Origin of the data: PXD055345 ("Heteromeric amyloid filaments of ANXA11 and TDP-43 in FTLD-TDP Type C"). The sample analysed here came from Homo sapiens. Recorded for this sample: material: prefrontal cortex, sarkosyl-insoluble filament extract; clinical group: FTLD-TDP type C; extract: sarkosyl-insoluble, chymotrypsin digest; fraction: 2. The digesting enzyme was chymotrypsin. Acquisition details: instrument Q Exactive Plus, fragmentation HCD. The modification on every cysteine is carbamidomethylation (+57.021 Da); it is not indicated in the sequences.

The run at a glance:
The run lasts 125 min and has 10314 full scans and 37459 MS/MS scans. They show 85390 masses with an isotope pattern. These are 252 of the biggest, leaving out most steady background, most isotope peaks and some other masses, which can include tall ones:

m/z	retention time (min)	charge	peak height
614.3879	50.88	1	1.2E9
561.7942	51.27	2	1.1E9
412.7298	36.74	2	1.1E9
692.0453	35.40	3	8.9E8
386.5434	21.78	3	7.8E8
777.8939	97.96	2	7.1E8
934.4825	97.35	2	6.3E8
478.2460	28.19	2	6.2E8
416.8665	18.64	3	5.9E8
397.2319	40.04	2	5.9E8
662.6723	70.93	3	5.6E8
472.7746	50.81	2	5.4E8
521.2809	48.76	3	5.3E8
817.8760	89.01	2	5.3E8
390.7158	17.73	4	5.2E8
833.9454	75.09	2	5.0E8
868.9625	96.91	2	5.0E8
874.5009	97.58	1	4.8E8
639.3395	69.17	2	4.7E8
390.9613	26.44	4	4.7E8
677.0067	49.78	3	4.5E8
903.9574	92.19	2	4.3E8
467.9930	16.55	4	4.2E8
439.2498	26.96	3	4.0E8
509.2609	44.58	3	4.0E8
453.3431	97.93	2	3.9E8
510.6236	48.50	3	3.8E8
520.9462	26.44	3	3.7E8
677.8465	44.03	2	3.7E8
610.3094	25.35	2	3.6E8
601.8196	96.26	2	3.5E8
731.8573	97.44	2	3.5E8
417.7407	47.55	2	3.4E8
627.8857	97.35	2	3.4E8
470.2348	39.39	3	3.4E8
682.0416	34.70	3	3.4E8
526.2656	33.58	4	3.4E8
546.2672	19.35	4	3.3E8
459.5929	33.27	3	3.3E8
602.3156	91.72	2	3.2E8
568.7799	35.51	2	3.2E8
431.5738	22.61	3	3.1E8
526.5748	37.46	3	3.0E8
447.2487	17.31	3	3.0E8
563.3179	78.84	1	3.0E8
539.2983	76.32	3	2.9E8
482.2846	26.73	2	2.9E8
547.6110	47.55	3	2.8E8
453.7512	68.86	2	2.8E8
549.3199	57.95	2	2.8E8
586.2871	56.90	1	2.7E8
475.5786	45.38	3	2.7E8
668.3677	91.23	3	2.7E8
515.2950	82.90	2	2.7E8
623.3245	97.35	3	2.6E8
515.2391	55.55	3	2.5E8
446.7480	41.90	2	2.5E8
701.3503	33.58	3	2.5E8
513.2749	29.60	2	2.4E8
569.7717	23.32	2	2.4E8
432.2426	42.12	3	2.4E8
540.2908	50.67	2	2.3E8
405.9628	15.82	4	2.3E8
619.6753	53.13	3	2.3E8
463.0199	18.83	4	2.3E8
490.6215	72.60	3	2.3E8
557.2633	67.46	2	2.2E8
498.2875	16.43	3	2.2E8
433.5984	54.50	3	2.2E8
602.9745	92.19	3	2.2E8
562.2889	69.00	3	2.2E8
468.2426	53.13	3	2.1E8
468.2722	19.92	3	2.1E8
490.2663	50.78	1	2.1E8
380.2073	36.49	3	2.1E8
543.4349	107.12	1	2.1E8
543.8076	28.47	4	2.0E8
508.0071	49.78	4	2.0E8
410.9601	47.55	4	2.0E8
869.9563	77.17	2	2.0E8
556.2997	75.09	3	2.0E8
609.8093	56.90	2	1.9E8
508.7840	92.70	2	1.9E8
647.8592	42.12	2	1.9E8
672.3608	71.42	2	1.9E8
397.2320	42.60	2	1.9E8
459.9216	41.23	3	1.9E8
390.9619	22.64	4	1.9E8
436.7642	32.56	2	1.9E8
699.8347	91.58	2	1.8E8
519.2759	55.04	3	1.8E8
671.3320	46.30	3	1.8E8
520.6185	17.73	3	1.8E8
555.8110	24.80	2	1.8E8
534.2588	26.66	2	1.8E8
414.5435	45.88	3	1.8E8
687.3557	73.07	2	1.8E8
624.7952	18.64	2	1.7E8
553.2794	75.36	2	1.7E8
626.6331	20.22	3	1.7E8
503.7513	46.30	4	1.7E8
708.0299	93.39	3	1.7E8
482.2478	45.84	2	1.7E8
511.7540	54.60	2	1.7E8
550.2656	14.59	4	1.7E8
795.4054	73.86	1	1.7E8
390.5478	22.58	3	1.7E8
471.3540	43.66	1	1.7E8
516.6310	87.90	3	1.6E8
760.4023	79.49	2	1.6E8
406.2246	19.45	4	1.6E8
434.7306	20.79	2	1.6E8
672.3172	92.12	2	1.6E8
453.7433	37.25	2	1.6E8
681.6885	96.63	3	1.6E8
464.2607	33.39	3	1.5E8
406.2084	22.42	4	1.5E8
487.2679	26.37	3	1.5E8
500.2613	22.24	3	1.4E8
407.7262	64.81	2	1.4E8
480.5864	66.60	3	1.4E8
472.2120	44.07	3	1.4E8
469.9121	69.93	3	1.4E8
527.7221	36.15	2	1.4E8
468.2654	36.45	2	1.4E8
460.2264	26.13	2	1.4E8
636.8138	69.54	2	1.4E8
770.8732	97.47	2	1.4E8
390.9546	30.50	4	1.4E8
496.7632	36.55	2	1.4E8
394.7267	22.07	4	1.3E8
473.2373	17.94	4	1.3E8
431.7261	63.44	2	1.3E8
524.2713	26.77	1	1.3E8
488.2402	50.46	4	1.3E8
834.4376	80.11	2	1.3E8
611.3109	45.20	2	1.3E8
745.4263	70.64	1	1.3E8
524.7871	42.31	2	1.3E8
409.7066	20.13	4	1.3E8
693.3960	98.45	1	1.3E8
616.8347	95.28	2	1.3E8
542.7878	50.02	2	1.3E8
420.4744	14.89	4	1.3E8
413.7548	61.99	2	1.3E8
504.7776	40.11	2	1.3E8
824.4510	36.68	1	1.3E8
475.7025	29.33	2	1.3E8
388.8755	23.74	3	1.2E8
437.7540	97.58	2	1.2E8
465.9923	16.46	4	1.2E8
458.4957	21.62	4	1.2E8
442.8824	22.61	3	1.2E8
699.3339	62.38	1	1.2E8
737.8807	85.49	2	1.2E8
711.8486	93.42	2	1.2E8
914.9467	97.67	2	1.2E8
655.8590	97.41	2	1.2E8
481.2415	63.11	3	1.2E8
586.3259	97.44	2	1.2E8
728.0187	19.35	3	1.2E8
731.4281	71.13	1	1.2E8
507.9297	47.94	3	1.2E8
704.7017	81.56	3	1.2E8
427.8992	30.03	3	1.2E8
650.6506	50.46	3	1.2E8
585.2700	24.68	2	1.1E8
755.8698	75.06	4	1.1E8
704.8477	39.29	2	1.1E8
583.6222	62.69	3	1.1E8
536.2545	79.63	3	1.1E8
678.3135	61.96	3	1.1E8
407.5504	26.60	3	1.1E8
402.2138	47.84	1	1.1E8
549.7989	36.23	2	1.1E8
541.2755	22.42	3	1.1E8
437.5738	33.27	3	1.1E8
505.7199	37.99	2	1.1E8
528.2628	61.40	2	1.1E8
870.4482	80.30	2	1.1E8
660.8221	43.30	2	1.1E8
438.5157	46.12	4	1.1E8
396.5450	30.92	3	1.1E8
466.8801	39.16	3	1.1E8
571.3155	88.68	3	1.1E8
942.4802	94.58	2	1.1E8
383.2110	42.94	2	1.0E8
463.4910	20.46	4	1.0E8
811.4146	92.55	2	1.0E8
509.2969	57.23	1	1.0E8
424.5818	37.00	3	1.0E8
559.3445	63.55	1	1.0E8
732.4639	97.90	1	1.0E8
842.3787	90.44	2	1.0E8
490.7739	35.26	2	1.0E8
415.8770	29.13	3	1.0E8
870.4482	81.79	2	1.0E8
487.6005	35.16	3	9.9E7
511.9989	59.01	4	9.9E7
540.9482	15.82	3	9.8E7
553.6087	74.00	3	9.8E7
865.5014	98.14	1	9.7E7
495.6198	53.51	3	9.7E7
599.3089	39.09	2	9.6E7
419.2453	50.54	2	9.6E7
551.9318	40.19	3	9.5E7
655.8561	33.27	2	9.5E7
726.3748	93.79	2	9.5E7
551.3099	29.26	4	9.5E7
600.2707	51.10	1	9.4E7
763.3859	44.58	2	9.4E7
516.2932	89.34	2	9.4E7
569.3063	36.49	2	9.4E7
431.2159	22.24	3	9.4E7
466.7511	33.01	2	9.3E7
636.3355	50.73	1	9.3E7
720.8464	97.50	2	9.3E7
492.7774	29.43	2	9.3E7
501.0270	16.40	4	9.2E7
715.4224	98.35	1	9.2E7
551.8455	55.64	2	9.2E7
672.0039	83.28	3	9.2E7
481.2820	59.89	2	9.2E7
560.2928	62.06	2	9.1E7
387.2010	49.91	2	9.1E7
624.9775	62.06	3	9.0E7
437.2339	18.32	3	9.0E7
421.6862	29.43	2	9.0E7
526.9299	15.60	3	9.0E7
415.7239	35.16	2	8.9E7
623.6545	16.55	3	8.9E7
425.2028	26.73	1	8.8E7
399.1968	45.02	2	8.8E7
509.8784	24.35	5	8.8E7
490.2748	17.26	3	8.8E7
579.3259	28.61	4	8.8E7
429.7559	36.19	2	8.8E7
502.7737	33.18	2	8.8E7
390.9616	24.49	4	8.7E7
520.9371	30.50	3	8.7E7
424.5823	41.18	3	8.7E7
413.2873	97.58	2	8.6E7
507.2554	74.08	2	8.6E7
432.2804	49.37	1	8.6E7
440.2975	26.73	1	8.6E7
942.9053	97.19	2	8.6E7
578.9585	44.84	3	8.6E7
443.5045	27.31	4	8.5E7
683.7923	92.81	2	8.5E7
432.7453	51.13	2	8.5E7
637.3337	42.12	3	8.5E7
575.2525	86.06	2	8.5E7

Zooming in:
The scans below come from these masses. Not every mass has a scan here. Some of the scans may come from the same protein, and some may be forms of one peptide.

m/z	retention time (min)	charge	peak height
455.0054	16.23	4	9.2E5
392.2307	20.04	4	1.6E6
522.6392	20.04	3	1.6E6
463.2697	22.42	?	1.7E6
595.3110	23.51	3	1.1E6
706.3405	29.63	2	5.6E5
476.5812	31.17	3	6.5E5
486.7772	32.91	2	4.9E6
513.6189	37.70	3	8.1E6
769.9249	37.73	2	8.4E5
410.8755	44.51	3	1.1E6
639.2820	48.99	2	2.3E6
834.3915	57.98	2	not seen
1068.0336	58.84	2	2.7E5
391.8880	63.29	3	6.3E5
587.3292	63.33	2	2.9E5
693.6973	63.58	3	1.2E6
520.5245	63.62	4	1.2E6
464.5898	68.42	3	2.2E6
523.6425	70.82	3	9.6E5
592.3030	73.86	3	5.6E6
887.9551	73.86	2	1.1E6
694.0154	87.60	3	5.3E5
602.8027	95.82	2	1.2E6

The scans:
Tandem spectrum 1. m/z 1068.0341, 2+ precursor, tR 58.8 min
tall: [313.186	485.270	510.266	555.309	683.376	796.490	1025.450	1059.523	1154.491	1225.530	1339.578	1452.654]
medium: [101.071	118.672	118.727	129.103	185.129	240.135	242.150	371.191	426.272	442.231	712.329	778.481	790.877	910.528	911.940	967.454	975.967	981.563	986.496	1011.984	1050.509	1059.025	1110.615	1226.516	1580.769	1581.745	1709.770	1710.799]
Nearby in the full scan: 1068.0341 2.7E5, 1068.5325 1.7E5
Proposed sequence: LAQLEKINAEPSESDTARY
Chance of being right: 99%
Also possible: none close
Source protein: Cytosolic carboxypeptidase 1 (AGTPBP1, Q9UPW5)
Labelled peaks: 101.071 [Q immonium], 185.129 [b2], 242.150 [internal QL], 313.186 [b3], 371.191 [internal QLE], 426.272 [b4], 442.231 [internal AQLE], 485.270 [internal EKIN], 510.266 [y4], 555.309 [b5], 712.329 [y6], 778.481 [b7-H2O], 790.877 [y14++], 796.490 [b7], 910.528 [b8], 911.940 [y16++], 967.454 [y17-NH3++], 975.967 [y17++], 981.563 [b9], 1025.450 [y9], 1059.025 [precursor-H2O++], 1059.523 [precursor-NH3++], 1110.615 [b10], 1154.491 [y10], 1225.530 [y11], 1339.578 [y12], 1452.654 [y13], 1580.769 [y14], 1709.770 [y15]

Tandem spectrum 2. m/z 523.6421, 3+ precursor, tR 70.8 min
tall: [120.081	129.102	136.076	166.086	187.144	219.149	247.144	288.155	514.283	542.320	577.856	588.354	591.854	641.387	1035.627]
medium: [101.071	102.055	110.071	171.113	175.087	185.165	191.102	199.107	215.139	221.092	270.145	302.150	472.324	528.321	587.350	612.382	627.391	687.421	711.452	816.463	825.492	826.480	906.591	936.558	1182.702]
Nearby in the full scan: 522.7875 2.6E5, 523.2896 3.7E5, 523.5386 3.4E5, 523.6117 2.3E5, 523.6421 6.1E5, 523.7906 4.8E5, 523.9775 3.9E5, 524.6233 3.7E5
Proposed sequence: VFEGKVRGPIVVPTA
Chance of being right: 90%
Also possible: none close
Source protein: Cytosolic carboxypeptidase 1 (AGTPBP1, Q9UPW5)
Labelled peaks: 102.055 [E immonium], 120.081 [F immonium], 191.102 [y2], 219.149 [a2], 247.144 [b2], 270.145 [y3-H2O], 288.155 [y3], 542.320 [b10++], 591.854 [b11++], 641.387 [b12++], 1182.702 [b11]

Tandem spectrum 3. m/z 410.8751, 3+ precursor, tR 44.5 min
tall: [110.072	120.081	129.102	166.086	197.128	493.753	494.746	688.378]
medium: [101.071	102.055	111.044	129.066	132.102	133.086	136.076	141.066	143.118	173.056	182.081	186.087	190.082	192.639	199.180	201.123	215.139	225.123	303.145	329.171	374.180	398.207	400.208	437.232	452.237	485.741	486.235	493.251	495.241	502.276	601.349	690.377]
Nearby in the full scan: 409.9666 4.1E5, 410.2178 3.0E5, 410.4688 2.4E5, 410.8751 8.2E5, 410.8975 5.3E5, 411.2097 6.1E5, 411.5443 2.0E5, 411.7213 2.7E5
Proposed sequence: ELDGQSVKAHF
Chance of being right: 99%
Also possible: none close
Source protein: E3 ubiquitin-protein ligase CHIP (STUB1, Q9UNE7)
Labelled peaks: 101.071 [Q immonium], 102.055 [a1], 110.072 [H immonium], 120.081 [F immonium], 166.086 [y1], 173.056 [internal DG], 186.087 [internal GQ], 215.139 [a2], 225.123 [b2-H2O], 303.145 [y2], 374.180 [y3], 400.208 [y7-NH3++], 437.232 [y8++], 485.741 [y9-H2O++], 486.235 [y9-NH3++], 494.746 [y9++], 502.276 [y4], 601.349 [y5], 688.378 [y6]

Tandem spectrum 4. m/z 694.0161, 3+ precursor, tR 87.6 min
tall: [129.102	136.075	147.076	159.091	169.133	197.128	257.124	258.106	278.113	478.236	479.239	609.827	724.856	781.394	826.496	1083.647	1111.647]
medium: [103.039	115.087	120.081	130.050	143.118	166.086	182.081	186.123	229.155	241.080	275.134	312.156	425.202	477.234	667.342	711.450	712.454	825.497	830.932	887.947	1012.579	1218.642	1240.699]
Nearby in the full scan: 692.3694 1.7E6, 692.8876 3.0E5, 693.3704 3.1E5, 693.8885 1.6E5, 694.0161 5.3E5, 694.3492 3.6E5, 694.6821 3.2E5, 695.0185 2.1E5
Proposed sequence: AAYNVLDDPELRQGIKDY
Chance of being right: 90%
Also possible: none close
Source protein: Glutaredoxin-related protein 5, mitochondrial (GLRX5, Q86SX6)
Labelled peaks: 115.087 [a2], 136.075 [Y immonium], 182.081 [y1], 425.202 [y3], 609.827 [y10++], 667.342 [y11++], 724.856 [y12++], 781.394 [y13++], 830.932 [y14++], 887.947 [y15++], 1218.642 [y10]

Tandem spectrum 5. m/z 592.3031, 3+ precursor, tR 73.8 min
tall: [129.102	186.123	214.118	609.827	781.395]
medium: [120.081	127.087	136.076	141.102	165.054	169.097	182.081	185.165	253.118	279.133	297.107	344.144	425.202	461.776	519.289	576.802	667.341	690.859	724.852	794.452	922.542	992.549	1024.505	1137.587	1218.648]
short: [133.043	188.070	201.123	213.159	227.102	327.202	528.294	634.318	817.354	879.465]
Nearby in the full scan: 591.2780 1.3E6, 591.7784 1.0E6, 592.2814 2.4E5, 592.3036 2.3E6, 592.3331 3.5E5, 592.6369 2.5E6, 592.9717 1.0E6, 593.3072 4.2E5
Relative to scan 4, the neutral mass is about 305.14 Da lighter. The peaks in common include that scan's y1, y3, y10, y10++, y11++, y12++ and y13++.
Proposed sequence: NVLDDPELRQGIKDY
Chance of being right: 99%
Also possible: none close
Source protein: Glutaredoxin-related protein 5, mitochondrial (GLRX5, Q86SX6)
Labelled peaks: 136.076 [Y immonium], 182.081 [y1], 185.165 [internal VL-CO], 186.123 [a2], 213.159 [internal VL], 214.118 [b2], 227.102 [internal PE], 297.107 [y2], 327.202 [b3], 344.144 [internal LDD], 425.202 [y3], 609.827 [y10++], 667.341 [y11++], 724.852 [y12++], 781.395 [y13++], 879.465 [y7], 992.549 [y8], 1218.648 [y10]

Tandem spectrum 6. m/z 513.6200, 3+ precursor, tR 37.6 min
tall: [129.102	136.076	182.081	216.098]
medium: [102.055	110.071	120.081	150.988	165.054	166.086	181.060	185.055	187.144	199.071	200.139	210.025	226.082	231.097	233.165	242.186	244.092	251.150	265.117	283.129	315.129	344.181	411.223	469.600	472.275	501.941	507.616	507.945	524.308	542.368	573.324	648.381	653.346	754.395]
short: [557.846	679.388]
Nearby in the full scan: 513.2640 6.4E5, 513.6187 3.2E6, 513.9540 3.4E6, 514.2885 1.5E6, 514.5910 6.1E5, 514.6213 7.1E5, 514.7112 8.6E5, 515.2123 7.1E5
Proposed sequence: NEAKKTLTELKTY
Chance of being right: 99%
Also possible: none close
Source protein: Coiled-coil domain-containing protein 93 (CCDC93, Q567U6)
Labelled peaks: 102.055 [E immonium], 136.076 [Y immonium], 182.081 [y1], 200.139 [internal AK], 216.098 [a2], 226.082 [b2-H2O], 231.097 [internal TE], 242.186 [internal LK], 244.092 [b2], 265.117 [y2-H2O], 283.129 [y2], 315.129 [b3], 344.181 [internal LTE], 411.223 [y3], 472.275 [internal TELK], 507.616 [precursor-H2O+++], 507.945 [precursor-NH3+++], 524.308 [y4], 648.381 [y11++], 653.346 [y5], 679.388 [b12++], 754.395 [y6]

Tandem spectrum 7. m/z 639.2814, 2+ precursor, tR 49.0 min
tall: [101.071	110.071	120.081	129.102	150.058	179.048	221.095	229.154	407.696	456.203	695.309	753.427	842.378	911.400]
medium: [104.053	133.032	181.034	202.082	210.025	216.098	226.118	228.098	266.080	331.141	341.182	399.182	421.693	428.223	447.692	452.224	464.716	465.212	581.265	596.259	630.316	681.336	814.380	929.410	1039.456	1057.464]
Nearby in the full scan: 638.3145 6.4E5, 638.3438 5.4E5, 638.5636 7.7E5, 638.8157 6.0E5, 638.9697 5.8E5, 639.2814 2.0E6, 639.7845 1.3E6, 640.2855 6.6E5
Proposed sequence: NSIHENFSQAM
Chance of being right: 99%
Also possible: none close
Source protein: Coiled-coil domain-containing protein 93 (CCDC93, Q567U6)
Labelled peaks: 101.071 [Q immonium], 104.053 [M immonium], 110.071 [H immonium], 120.081 [F immonium], 150.058 [y1], 202.082 [b2], 216.098 [internal SQ], 221.095 [y2], 331.141 [y3-H2O], 421.693 [b7++], 452.224 [b4], 456.203 [b8-H2O++], 465.212 [b8++], 581.265 [b5], 695.309 [b6], 814.380 [a7], 842.378 [b7], 911.400 [b8-H2O], 929.410 [b8], 1039.456 [b9-H2O], 1057.464 [b9]

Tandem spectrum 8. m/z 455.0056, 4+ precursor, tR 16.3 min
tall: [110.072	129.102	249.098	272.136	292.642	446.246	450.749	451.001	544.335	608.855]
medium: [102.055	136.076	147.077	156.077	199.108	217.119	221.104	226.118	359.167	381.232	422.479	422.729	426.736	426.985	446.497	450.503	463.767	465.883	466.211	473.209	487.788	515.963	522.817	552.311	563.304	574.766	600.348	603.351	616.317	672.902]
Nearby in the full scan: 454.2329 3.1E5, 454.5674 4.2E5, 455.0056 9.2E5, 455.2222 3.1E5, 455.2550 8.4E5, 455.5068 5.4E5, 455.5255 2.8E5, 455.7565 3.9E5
Proposed sequence: RDSNKEIRSKSVREL
Chance of being right: 99%
Also possible: none close
Source protein: Inositol 1,4,5-trisphosphate-gated calcium channel ITPR1 (ITPR1, Q14643)
Labelled peaks: 102.055 [E immonium], 272.136 [b2], 292.642 [b5-NH3++], 359.167 [b3], 450.503 [precursor-H2O++++], 450.749 [precursor-NH3++++], 451.001 [precursor-NH3++++ 13C], 473.209 [b4], 487.788 [y8++], 515.963 [y13+++], 544.335 [y9++], 600.348 [y10-NH3++], 603.351 [y5], 608.855 [y10++], 672.902 [y11++]

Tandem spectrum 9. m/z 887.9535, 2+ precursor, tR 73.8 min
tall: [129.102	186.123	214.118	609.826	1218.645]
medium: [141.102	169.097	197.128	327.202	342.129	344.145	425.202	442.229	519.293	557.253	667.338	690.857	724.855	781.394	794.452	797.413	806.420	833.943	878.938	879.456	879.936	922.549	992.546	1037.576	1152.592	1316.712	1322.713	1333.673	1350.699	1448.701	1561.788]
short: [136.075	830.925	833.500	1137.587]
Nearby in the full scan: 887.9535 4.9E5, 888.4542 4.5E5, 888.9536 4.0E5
Same neutral mass as scan 5, in a different charge state and at about the same time. The peaks in common include scan 5's b3, y3, y8, y10, y10++, y11++, y12++ and y13++.
Proposed sequence: NVLDDPELRQGIKDY
Chance of being right: 99%
Also possible: none close
Source protein: Glutaredoxin-related protein 5, mitochondrial (GLRX5, Q86SX6)
Labelled peaks: 136.075 [Y immonium], 186.123 [a2], 214.118 [b2], 327.202 [b3], 342.129 [internal DPE], 344.145 [internal LDD], 425.202 [y3], 442.229 [b4], 557.253 [b5], 609.826 [y10++], 667.338 [y11++], 724.855 [y12++], 781.394 [y13++], 797.413 [b14++], 830.925 [y14++], 878.938 [precursor-H2O++], 992.546 [y8], 1218.645 [y10], 1333.673 [y11], 1350.699 [b12], 1448.701 [y12], 1561.788 [y13]

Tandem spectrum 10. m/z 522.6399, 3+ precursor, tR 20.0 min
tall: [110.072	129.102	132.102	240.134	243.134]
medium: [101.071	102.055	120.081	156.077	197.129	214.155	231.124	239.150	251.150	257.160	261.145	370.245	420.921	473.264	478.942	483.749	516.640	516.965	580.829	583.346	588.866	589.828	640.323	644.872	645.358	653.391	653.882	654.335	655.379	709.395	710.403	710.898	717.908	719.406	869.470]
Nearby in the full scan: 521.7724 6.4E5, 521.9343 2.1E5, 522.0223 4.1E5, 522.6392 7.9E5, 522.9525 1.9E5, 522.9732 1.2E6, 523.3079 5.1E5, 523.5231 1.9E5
Proposed sequence: KQIAQKTKHLEEL
Chance of being right: 99%
Also possible: none close
Source protein: Coiled-coil domain-containing protein 93 (CCDC93, Q567U6)
Labelled peaks: 101.071 [Q immonium], 102.055 [E immonium], 110.072 [H immonium], 120.081 [b2-H2O++], 132.102 [y1], 239.150 [b2-H2O], 240.134 [b2-NH3], 243.134 [y2-H2O], 251.150 [internal HL], 257.160 [b2], 261.145 [y2], 370.245 [b3], 516.640 [precursor-H2O+++], 516.965 [precursor-NH3+++], 588.866 [b10++], 589.828 [y10-H2O++], 644.872 [b11-NH3++], 653.391 [b11++], 655.379 [y11++], 709.395 [b12-NH3++], 710.403 [y12-H2O++], 710.898 [y12-NH3++], 717.908 [b12++], 719.406 [y12++], 869.470 [y7]

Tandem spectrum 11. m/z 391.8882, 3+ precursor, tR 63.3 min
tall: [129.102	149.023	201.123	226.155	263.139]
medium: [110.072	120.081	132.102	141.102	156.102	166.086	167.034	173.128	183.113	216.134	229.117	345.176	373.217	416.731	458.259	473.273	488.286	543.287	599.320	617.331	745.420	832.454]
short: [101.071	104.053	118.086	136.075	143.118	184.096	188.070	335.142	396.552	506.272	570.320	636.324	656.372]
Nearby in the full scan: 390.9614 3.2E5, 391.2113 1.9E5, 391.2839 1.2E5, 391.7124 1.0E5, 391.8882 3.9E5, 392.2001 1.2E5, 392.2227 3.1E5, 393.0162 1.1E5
Proposed sequence: DLISKEPKPF
Chance of being right: 99%
Also possible: none close
Source protein: Cytosolic carboxypeptidase 1 (AGTPBP1, Q9UPW5)
Labelled peaks: 120.081 [F immonium], 166.086 [y1], 201.123 [a2], 216.134 [internal SK], 226.155 [internal PK], 229.117 [b2], 263.139 [y2], 345.176 [internal SKE], 373.217 [y6++], 416.731 [y7++], 458.259 [internal ISKE], 473.273 [y8++], 488.286 [y4], 599.320 [y5-H2O], 617.331 [y5], 745.420 [y6], 832.454 [y7]

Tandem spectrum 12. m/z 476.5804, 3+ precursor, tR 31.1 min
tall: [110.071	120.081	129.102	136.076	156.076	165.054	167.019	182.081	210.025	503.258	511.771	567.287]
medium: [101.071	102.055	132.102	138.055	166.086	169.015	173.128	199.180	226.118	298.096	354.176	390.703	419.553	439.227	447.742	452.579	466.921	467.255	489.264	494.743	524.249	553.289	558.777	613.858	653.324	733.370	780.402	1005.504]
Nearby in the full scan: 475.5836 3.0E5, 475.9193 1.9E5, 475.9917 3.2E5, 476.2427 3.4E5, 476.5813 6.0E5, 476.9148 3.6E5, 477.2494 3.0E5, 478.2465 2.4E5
Proposed sequence: KLESAHNPQQIY
Chance of being right: 90%
Also possible: none close
Source protein: Cytosolic carboxypeptidase 1 (AGTPBP1, Q9UPW5)
Labelled peaks: 101.071 [Q immonium], 102.055 [E immonium], 110.071 [H immonium], 136.076 [Y immonium], 182.081 [y1], 354.176 [internal PQQ], 390.703 [b7++], 439.227 [b8++], 494.743 [b9-NH3++], 503.258 [b9++], 558.777 [b10-NH3++], 567.287 [b10++], 780.402 [b7], 1005.504 [b9]

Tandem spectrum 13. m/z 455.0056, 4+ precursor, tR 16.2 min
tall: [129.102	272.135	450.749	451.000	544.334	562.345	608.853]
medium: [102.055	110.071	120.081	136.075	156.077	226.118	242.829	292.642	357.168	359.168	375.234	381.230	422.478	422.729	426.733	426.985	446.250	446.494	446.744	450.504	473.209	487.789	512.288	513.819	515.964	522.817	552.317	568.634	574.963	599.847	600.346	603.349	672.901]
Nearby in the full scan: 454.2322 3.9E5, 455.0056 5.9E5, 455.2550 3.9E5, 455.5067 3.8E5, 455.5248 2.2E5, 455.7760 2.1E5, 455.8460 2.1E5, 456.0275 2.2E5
Same precursor as scan 8 and at about the same time. Shared peaks include that scan's b3, b4, y5, y8++, y9++, y10++, y11++ and y13+++.
Proposed sequence: RDSNKEIRSKSVREL
Chance of being right: 99%
Also possible: none close
Source protein: Inositol 1,4,5-trisphosphate-gated calcium channel ITPR1 (ITPR1, Q14643)
Labelled peaks: 102.055 [E immonium], 272.135 [b2], 292.642 [b5-NH3++], 357.168 [b6-NH3++], 359.168 [b3], 450.504 [precursor-H2O++++], 450.749 [precursor-NH3++++], 451.000 [precursor-NH3++++ 13C], 473.209 [b4], 487.789 [y8++], 515.964 [y13+++], 544.334 [y9++], 599.847 [y10-H2O++], 600.346 [y10-NH3++], 603.349 [y5], 608.853 [y10++], 672.901 [y11++]

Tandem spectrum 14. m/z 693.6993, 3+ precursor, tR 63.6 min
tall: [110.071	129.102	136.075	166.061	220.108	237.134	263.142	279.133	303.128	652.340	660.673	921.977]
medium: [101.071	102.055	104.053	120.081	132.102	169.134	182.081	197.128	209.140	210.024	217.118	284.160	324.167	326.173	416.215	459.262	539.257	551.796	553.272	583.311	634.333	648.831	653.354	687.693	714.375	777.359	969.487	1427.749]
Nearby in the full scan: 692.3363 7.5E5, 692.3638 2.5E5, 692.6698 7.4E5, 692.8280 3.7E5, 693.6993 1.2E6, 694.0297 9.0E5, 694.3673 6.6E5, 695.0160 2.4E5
Proposed sequence: VHSTNIPIDKEEEKPVML
Chance of being right: 90%
Also possible: none close
Source protein: Inositol 1,4,5-trisphosphate-gated calcium channel ITPR1 (ITPR1, Q14643)
Labelled peaks: 102.055 [E immonium], 104.053 [M immonium], 110.071 [H immonium], 132.102 [y1], 169.134 [internal PV-CO], 197.128 [internal PV], 209.140 [a2], 237.134 [b2], 263.142 [y2], 303.128 [internal STN], 324.167 [b3], 326.173 [internal PID], 416.215 [internal STNI], 459.262 [y4], 539.257 [b5], 551.796 [y9++], 583.311 [internal PIDKE], 634.333 [b6-H2O], 652.340 [b6], 660.673 [y17+++], 687.693 [precursor-H2O+++], 714.375 [y12++], 921.977 [y16++], 1427.749 [y12]

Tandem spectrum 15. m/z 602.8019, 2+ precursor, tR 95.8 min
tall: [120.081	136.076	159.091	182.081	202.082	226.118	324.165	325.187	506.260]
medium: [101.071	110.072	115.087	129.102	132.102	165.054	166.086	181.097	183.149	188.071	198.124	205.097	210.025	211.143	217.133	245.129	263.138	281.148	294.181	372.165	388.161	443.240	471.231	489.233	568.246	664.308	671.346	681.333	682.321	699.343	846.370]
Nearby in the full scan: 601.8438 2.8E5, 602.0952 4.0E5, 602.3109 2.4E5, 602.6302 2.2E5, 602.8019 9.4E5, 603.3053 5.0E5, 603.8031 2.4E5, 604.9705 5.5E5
Proposed sequence: SNWPTIPQVY
Chance of being right: 99%
Also possible: none close
Source protein: Glutaredoxin-related protein 5, mitochondrial (GLRX5, Q86SX6)
Labelled peaks: 101.071 [Q immonium], 136.076 [Y immonium], 159.091 [W immonium], 182.081 [y1], 202.082 [b2], 263.138 [y2-H2O], 281.148 [y2], 325.187 [internal PQV], 388.161 [b3], 489.233 [y4-NH3], 506.260 [y4], 568.246 [b5-H2O], 671.346 [a6], 681.333 [b6-H2O], 682.321 [b6-NH3], 699.343 [b6]

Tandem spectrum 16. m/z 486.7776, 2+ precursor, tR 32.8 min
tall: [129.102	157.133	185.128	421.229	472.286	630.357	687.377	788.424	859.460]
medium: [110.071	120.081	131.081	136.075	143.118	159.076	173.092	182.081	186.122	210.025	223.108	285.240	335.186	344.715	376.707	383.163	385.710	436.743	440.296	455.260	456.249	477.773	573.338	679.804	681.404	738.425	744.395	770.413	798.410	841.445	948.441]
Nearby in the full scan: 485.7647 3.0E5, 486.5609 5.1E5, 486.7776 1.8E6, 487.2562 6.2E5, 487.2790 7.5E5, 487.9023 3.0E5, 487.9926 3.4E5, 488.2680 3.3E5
Proposed sequence: IATGGTPRSL
Chance of being right: 99%
Also possible: none close
Source protein: Apoptosis-inducing factor 1, mitochondrial (AIFM1, O95831)
Labelled peaks: 131.081 [internal TG-CO], 157.133 [a2], 159.076 [internal TG], 173.092 [internal AT], 185.128 [b2], 335.186 [y7-H2O++], 385.710 [y8-H2O++], 421.229 [b9++], 455.260 [y4-NH3], 472.286 [y4], 477.773 [precursor-H2O++], 573.338 [y5], 630.357 [y6], 687.377 [y7], 770.413 [y8-H2O], 788.424 [y8], 841.445 [b9], 859.460 [y9]

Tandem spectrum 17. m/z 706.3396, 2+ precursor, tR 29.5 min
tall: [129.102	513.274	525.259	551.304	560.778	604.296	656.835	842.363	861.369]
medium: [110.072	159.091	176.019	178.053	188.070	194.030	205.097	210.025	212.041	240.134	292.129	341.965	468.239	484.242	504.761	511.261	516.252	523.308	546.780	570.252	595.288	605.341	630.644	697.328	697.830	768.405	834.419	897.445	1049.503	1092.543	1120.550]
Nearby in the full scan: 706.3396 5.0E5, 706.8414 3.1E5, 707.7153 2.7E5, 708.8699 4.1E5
Proposed sequence: SARVHPGETNASW
Chance of being right: 99%
Also possible: none close
Source protein: Cytosolic carboxypeptidase 1 (AGTPBP1, Q9UPW5)
Labelled peaks: 110.072 [H immonium], 159.091 [W immonium], 205.097 [y1], 292.129 [y2], 468.239 [b9++], 516.252 [b10-H2O++], 523.308 [a5], 525.259 [b10++], 551.304 [b5], 560.778 [b11++], 570.252 [internal PGETNA], 595.288 [b12-H2O++], 604.296 [b12++], 697.328 [precursor-H2O++], 697.830 [precursor-NH3++], 834.419 [b8], 861.369 [y8], 1049.503 [b10], 1120.550 [b11]

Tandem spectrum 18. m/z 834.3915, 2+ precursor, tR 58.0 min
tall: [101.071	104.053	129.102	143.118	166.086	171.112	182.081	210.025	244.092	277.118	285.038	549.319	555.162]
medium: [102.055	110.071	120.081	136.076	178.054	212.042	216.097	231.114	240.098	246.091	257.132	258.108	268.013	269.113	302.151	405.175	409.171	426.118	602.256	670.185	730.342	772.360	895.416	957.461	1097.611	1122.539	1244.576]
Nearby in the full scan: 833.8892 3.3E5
Proposed sequence: VAMNENLKSQEQEF isolated at M+1
Chance of being right: 90%
Also possible: none close
Source protein: Coiled-coil domain-containing protein 93 (CCDC93, Q567U6)
Labelled peaks: 101.071 [Q immonium], 102.055 [E immonium], 104.053 [M immonium], 120.081 [F immonium], 143.118 [a2], 166.086 [y1], 171.112 [b2], 277.118 [y2-H2O], 302.151 [b3], 405.175 [y3-H2O], 772.360 [b7], 895.416 [y7], 1122.539 [y9], 1244.576 [b11]

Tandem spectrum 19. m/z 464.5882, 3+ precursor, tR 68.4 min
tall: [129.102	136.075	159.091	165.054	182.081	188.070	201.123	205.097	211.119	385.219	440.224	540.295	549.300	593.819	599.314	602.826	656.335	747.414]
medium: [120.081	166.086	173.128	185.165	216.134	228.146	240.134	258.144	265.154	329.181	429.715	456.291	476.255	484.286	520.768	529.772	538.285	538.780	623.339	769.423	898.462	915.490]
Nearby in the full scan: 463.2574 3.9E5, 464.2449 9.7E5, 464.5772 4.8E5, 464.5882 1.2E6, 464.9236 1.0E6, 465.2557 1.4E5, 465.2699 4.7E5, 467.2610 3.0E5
Proposed sequence: REVVDGLEKAIY
Chance of being right: 99%
Also possible: none close
Source protein: Catechol O-methyltransferase (COMT, P21964)
Labelled peaks: 136.075 [Y immonium], 182.081 [y1], 329.181 [internal EKA], 385.219 [b3], 456.291 [a4], 484.286 [b4], 540.295 [b10-H2O++], 549.300 [b10++], 599.314 [b5], 623.339 [y5], 656.335 [b6], 769.423 [b7], 898.462 [b8]

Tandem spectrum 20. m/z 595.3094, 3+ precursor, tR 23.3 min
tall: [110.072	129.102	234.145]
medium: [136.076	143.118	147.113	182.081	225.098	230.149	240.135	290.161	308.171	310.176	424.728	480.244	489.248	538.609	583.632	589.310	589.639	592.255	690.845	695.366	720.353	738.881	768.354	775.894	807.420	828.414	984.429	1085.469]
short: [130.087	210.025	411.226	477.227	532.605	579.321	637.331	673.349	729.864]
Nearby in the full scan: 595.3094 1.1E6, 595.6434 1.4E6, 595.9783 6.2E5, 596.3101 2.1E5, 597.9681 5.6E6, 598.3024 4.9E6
Proposed sequence: GIHSALLDEKKDQDSK
Chance of being right: 99%
Also possible: none close
Source protein: Glutaredoxin-related protein 5, mitochondrial (GLRX5, Q86SX6)
Labelled peaks: 110.072 [H immonium], 129.102 [y1-H2O], 130.087 [y1-NH3], 143.118 [a2], 147.113 [y1], 225.098 [internal HS], 234.145 [y2], 308.171 [b3], 424.728 [y7++], 477.227 [y4], 480.244 [y8-H2O++], 489.248 [y8++], 538.609 [y14+++], 579.321 [b6], 589.310 [precursor-H2O+++], 589.639 [precursor-NH3+++], 592.255 [y5], 695.366 [y12++], 720.353 [y6], 738.881 [y13++], 775.894 [b14++]

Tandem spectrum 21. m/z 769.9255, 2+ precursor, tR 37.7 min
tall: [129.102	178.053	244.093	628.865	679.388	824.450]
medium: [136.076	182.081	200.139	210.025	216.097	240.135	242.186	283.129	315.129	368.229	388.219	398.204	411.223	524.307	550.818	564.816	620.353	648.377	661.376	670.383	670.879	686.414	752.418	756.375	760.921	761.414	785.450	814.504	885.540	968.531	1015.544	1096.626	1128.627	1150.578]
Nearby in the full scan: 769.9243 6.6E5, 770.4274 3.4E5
The same neutral mass as scan 6, at another charge and at about the same time. The peaks in common include that scan's b2, b3, b12++, y1, y2, y3, y4 and y11++.
Proposed sequence: NEAKKTLTELKTY
Chance of being right: 99%
Also possible: none close
Source protein: Coiled-coil domain-containing protein 93 (CCDC93, Q567U6)
Labelled peaks: 136.076 [Y immonium], 182.081 [y1], 200.139 [internal AK], 216.097 [a2], 242.186 [internal LK], 244.093 [b2], 283.129 [y2], 315.129 [b3], 411.223 [y3], 524.307 [y4], 564.816 [b10++], 620.353 [b11-NH3++], 628.865 [b11++], 648.377 [y11++], 670.383 [b12-H2O++], 670.879 [b12-NH3++], 679.388 [b12++], 760.921 [precursor-H2O++], 761.414 [precursor-NH3++], 785.450 [b7], 968.531 [y8], 1015.544 [b9], 1096.626 [y9], 1128.627 [b10]

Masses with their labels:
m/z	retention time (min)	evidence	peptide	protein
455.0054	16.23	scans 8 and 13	RDSNKEIRSKSVREL	ITPR1
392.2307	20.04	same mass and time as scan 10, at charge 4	KQIAQKTKHLEEL	CCDC93
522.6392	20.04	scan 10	KQIAQKTKHLEEL	CCDC93
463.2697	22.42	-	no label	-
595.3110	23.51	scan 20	GIHSALLDEKKDQDSK	GLRX5
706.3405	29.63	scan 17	SARVHPGETNASW	AGTPBP1
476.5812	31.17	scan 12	KLESAHNPQQIY	AGTPBP1
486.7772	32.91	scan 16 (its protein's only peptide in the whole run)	IATGGTPRSL	AIFM1 (rests on one peptide)
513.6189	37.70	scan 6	NEAKKTLTELKTY	CCDC93
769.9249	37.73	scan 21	NEAKKTLTELKTY	CCDC93
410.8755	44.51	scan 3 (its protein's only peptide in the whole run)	ELDGQSVKAHF	STUB1 (rests on one peptide)
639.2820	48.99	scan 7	NSIHENFSQAM	CCDC93
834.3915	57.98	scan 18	VAMNENLKSQEQEF isolated at M+1	CCDC93
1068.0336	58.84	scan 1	LAQLEKINAEPSESDTARY	AGTPBP1
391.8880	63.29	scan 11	DLISKEPKPF	AGTPBP1
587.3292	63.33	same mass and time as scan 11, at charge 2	DLISKEPKPF	AGTPBP1
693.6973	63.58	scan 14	VHSTNIPIDKEEEKPVML	ITPR1
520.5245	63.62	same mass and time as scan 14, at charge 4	VHSTNIPIDKEEEKPVML	ITPR1
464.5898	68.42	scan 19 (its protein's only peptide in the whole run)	REVVDGLEKAIY	COMT (rests on one peptide)
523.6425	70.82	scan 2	VFEGKVRGPIVVPTA	AGTPBP1
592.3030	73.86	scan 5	NVLDDPELRQGIKDY	GLRX5
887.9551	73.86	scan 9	NVLDDPELRQGIKDY	GLRX5
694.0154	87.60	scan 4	AAYNVLDDPELRQGIKDY	GLRX5
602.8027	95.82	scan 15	SNWPTIPQVY	GLRX5

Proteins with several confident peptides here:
- Scans 1, 2, 11, 12 and 17: 5 peptides of Cytosolic carboxypeptidase 1 (AGTPBP1, Q9UPW5). These scans cover residues 22-40, 437-461, 861-872 and 916-928 of its 1226 residues.
- Scans 4, 5, 9, 15 and 20: 4 peptides of Glutaredoxin-related protein 5, mitochondrial (GLRX5, Q86SX6). These scans cover residues 86-113 and 142-157 of its 157 residues.
- Scans 6, 7, 10, 18 and 21: 4 peptides of Coiled-coil domain-containing protein 93 (CCDC93, Q567U6). These scans cover residues 324-336, 348-360, 390-403 and 540-550 of its 631 residues.
- Scans 8, 13 and 14: 2 peptides of Inositol 1,4,5-trisphosphate-gated calcium channel ITPR1 (ITPR1, Q14643). These scans cover residues 399-416 and 702-716 of its 2758 residues.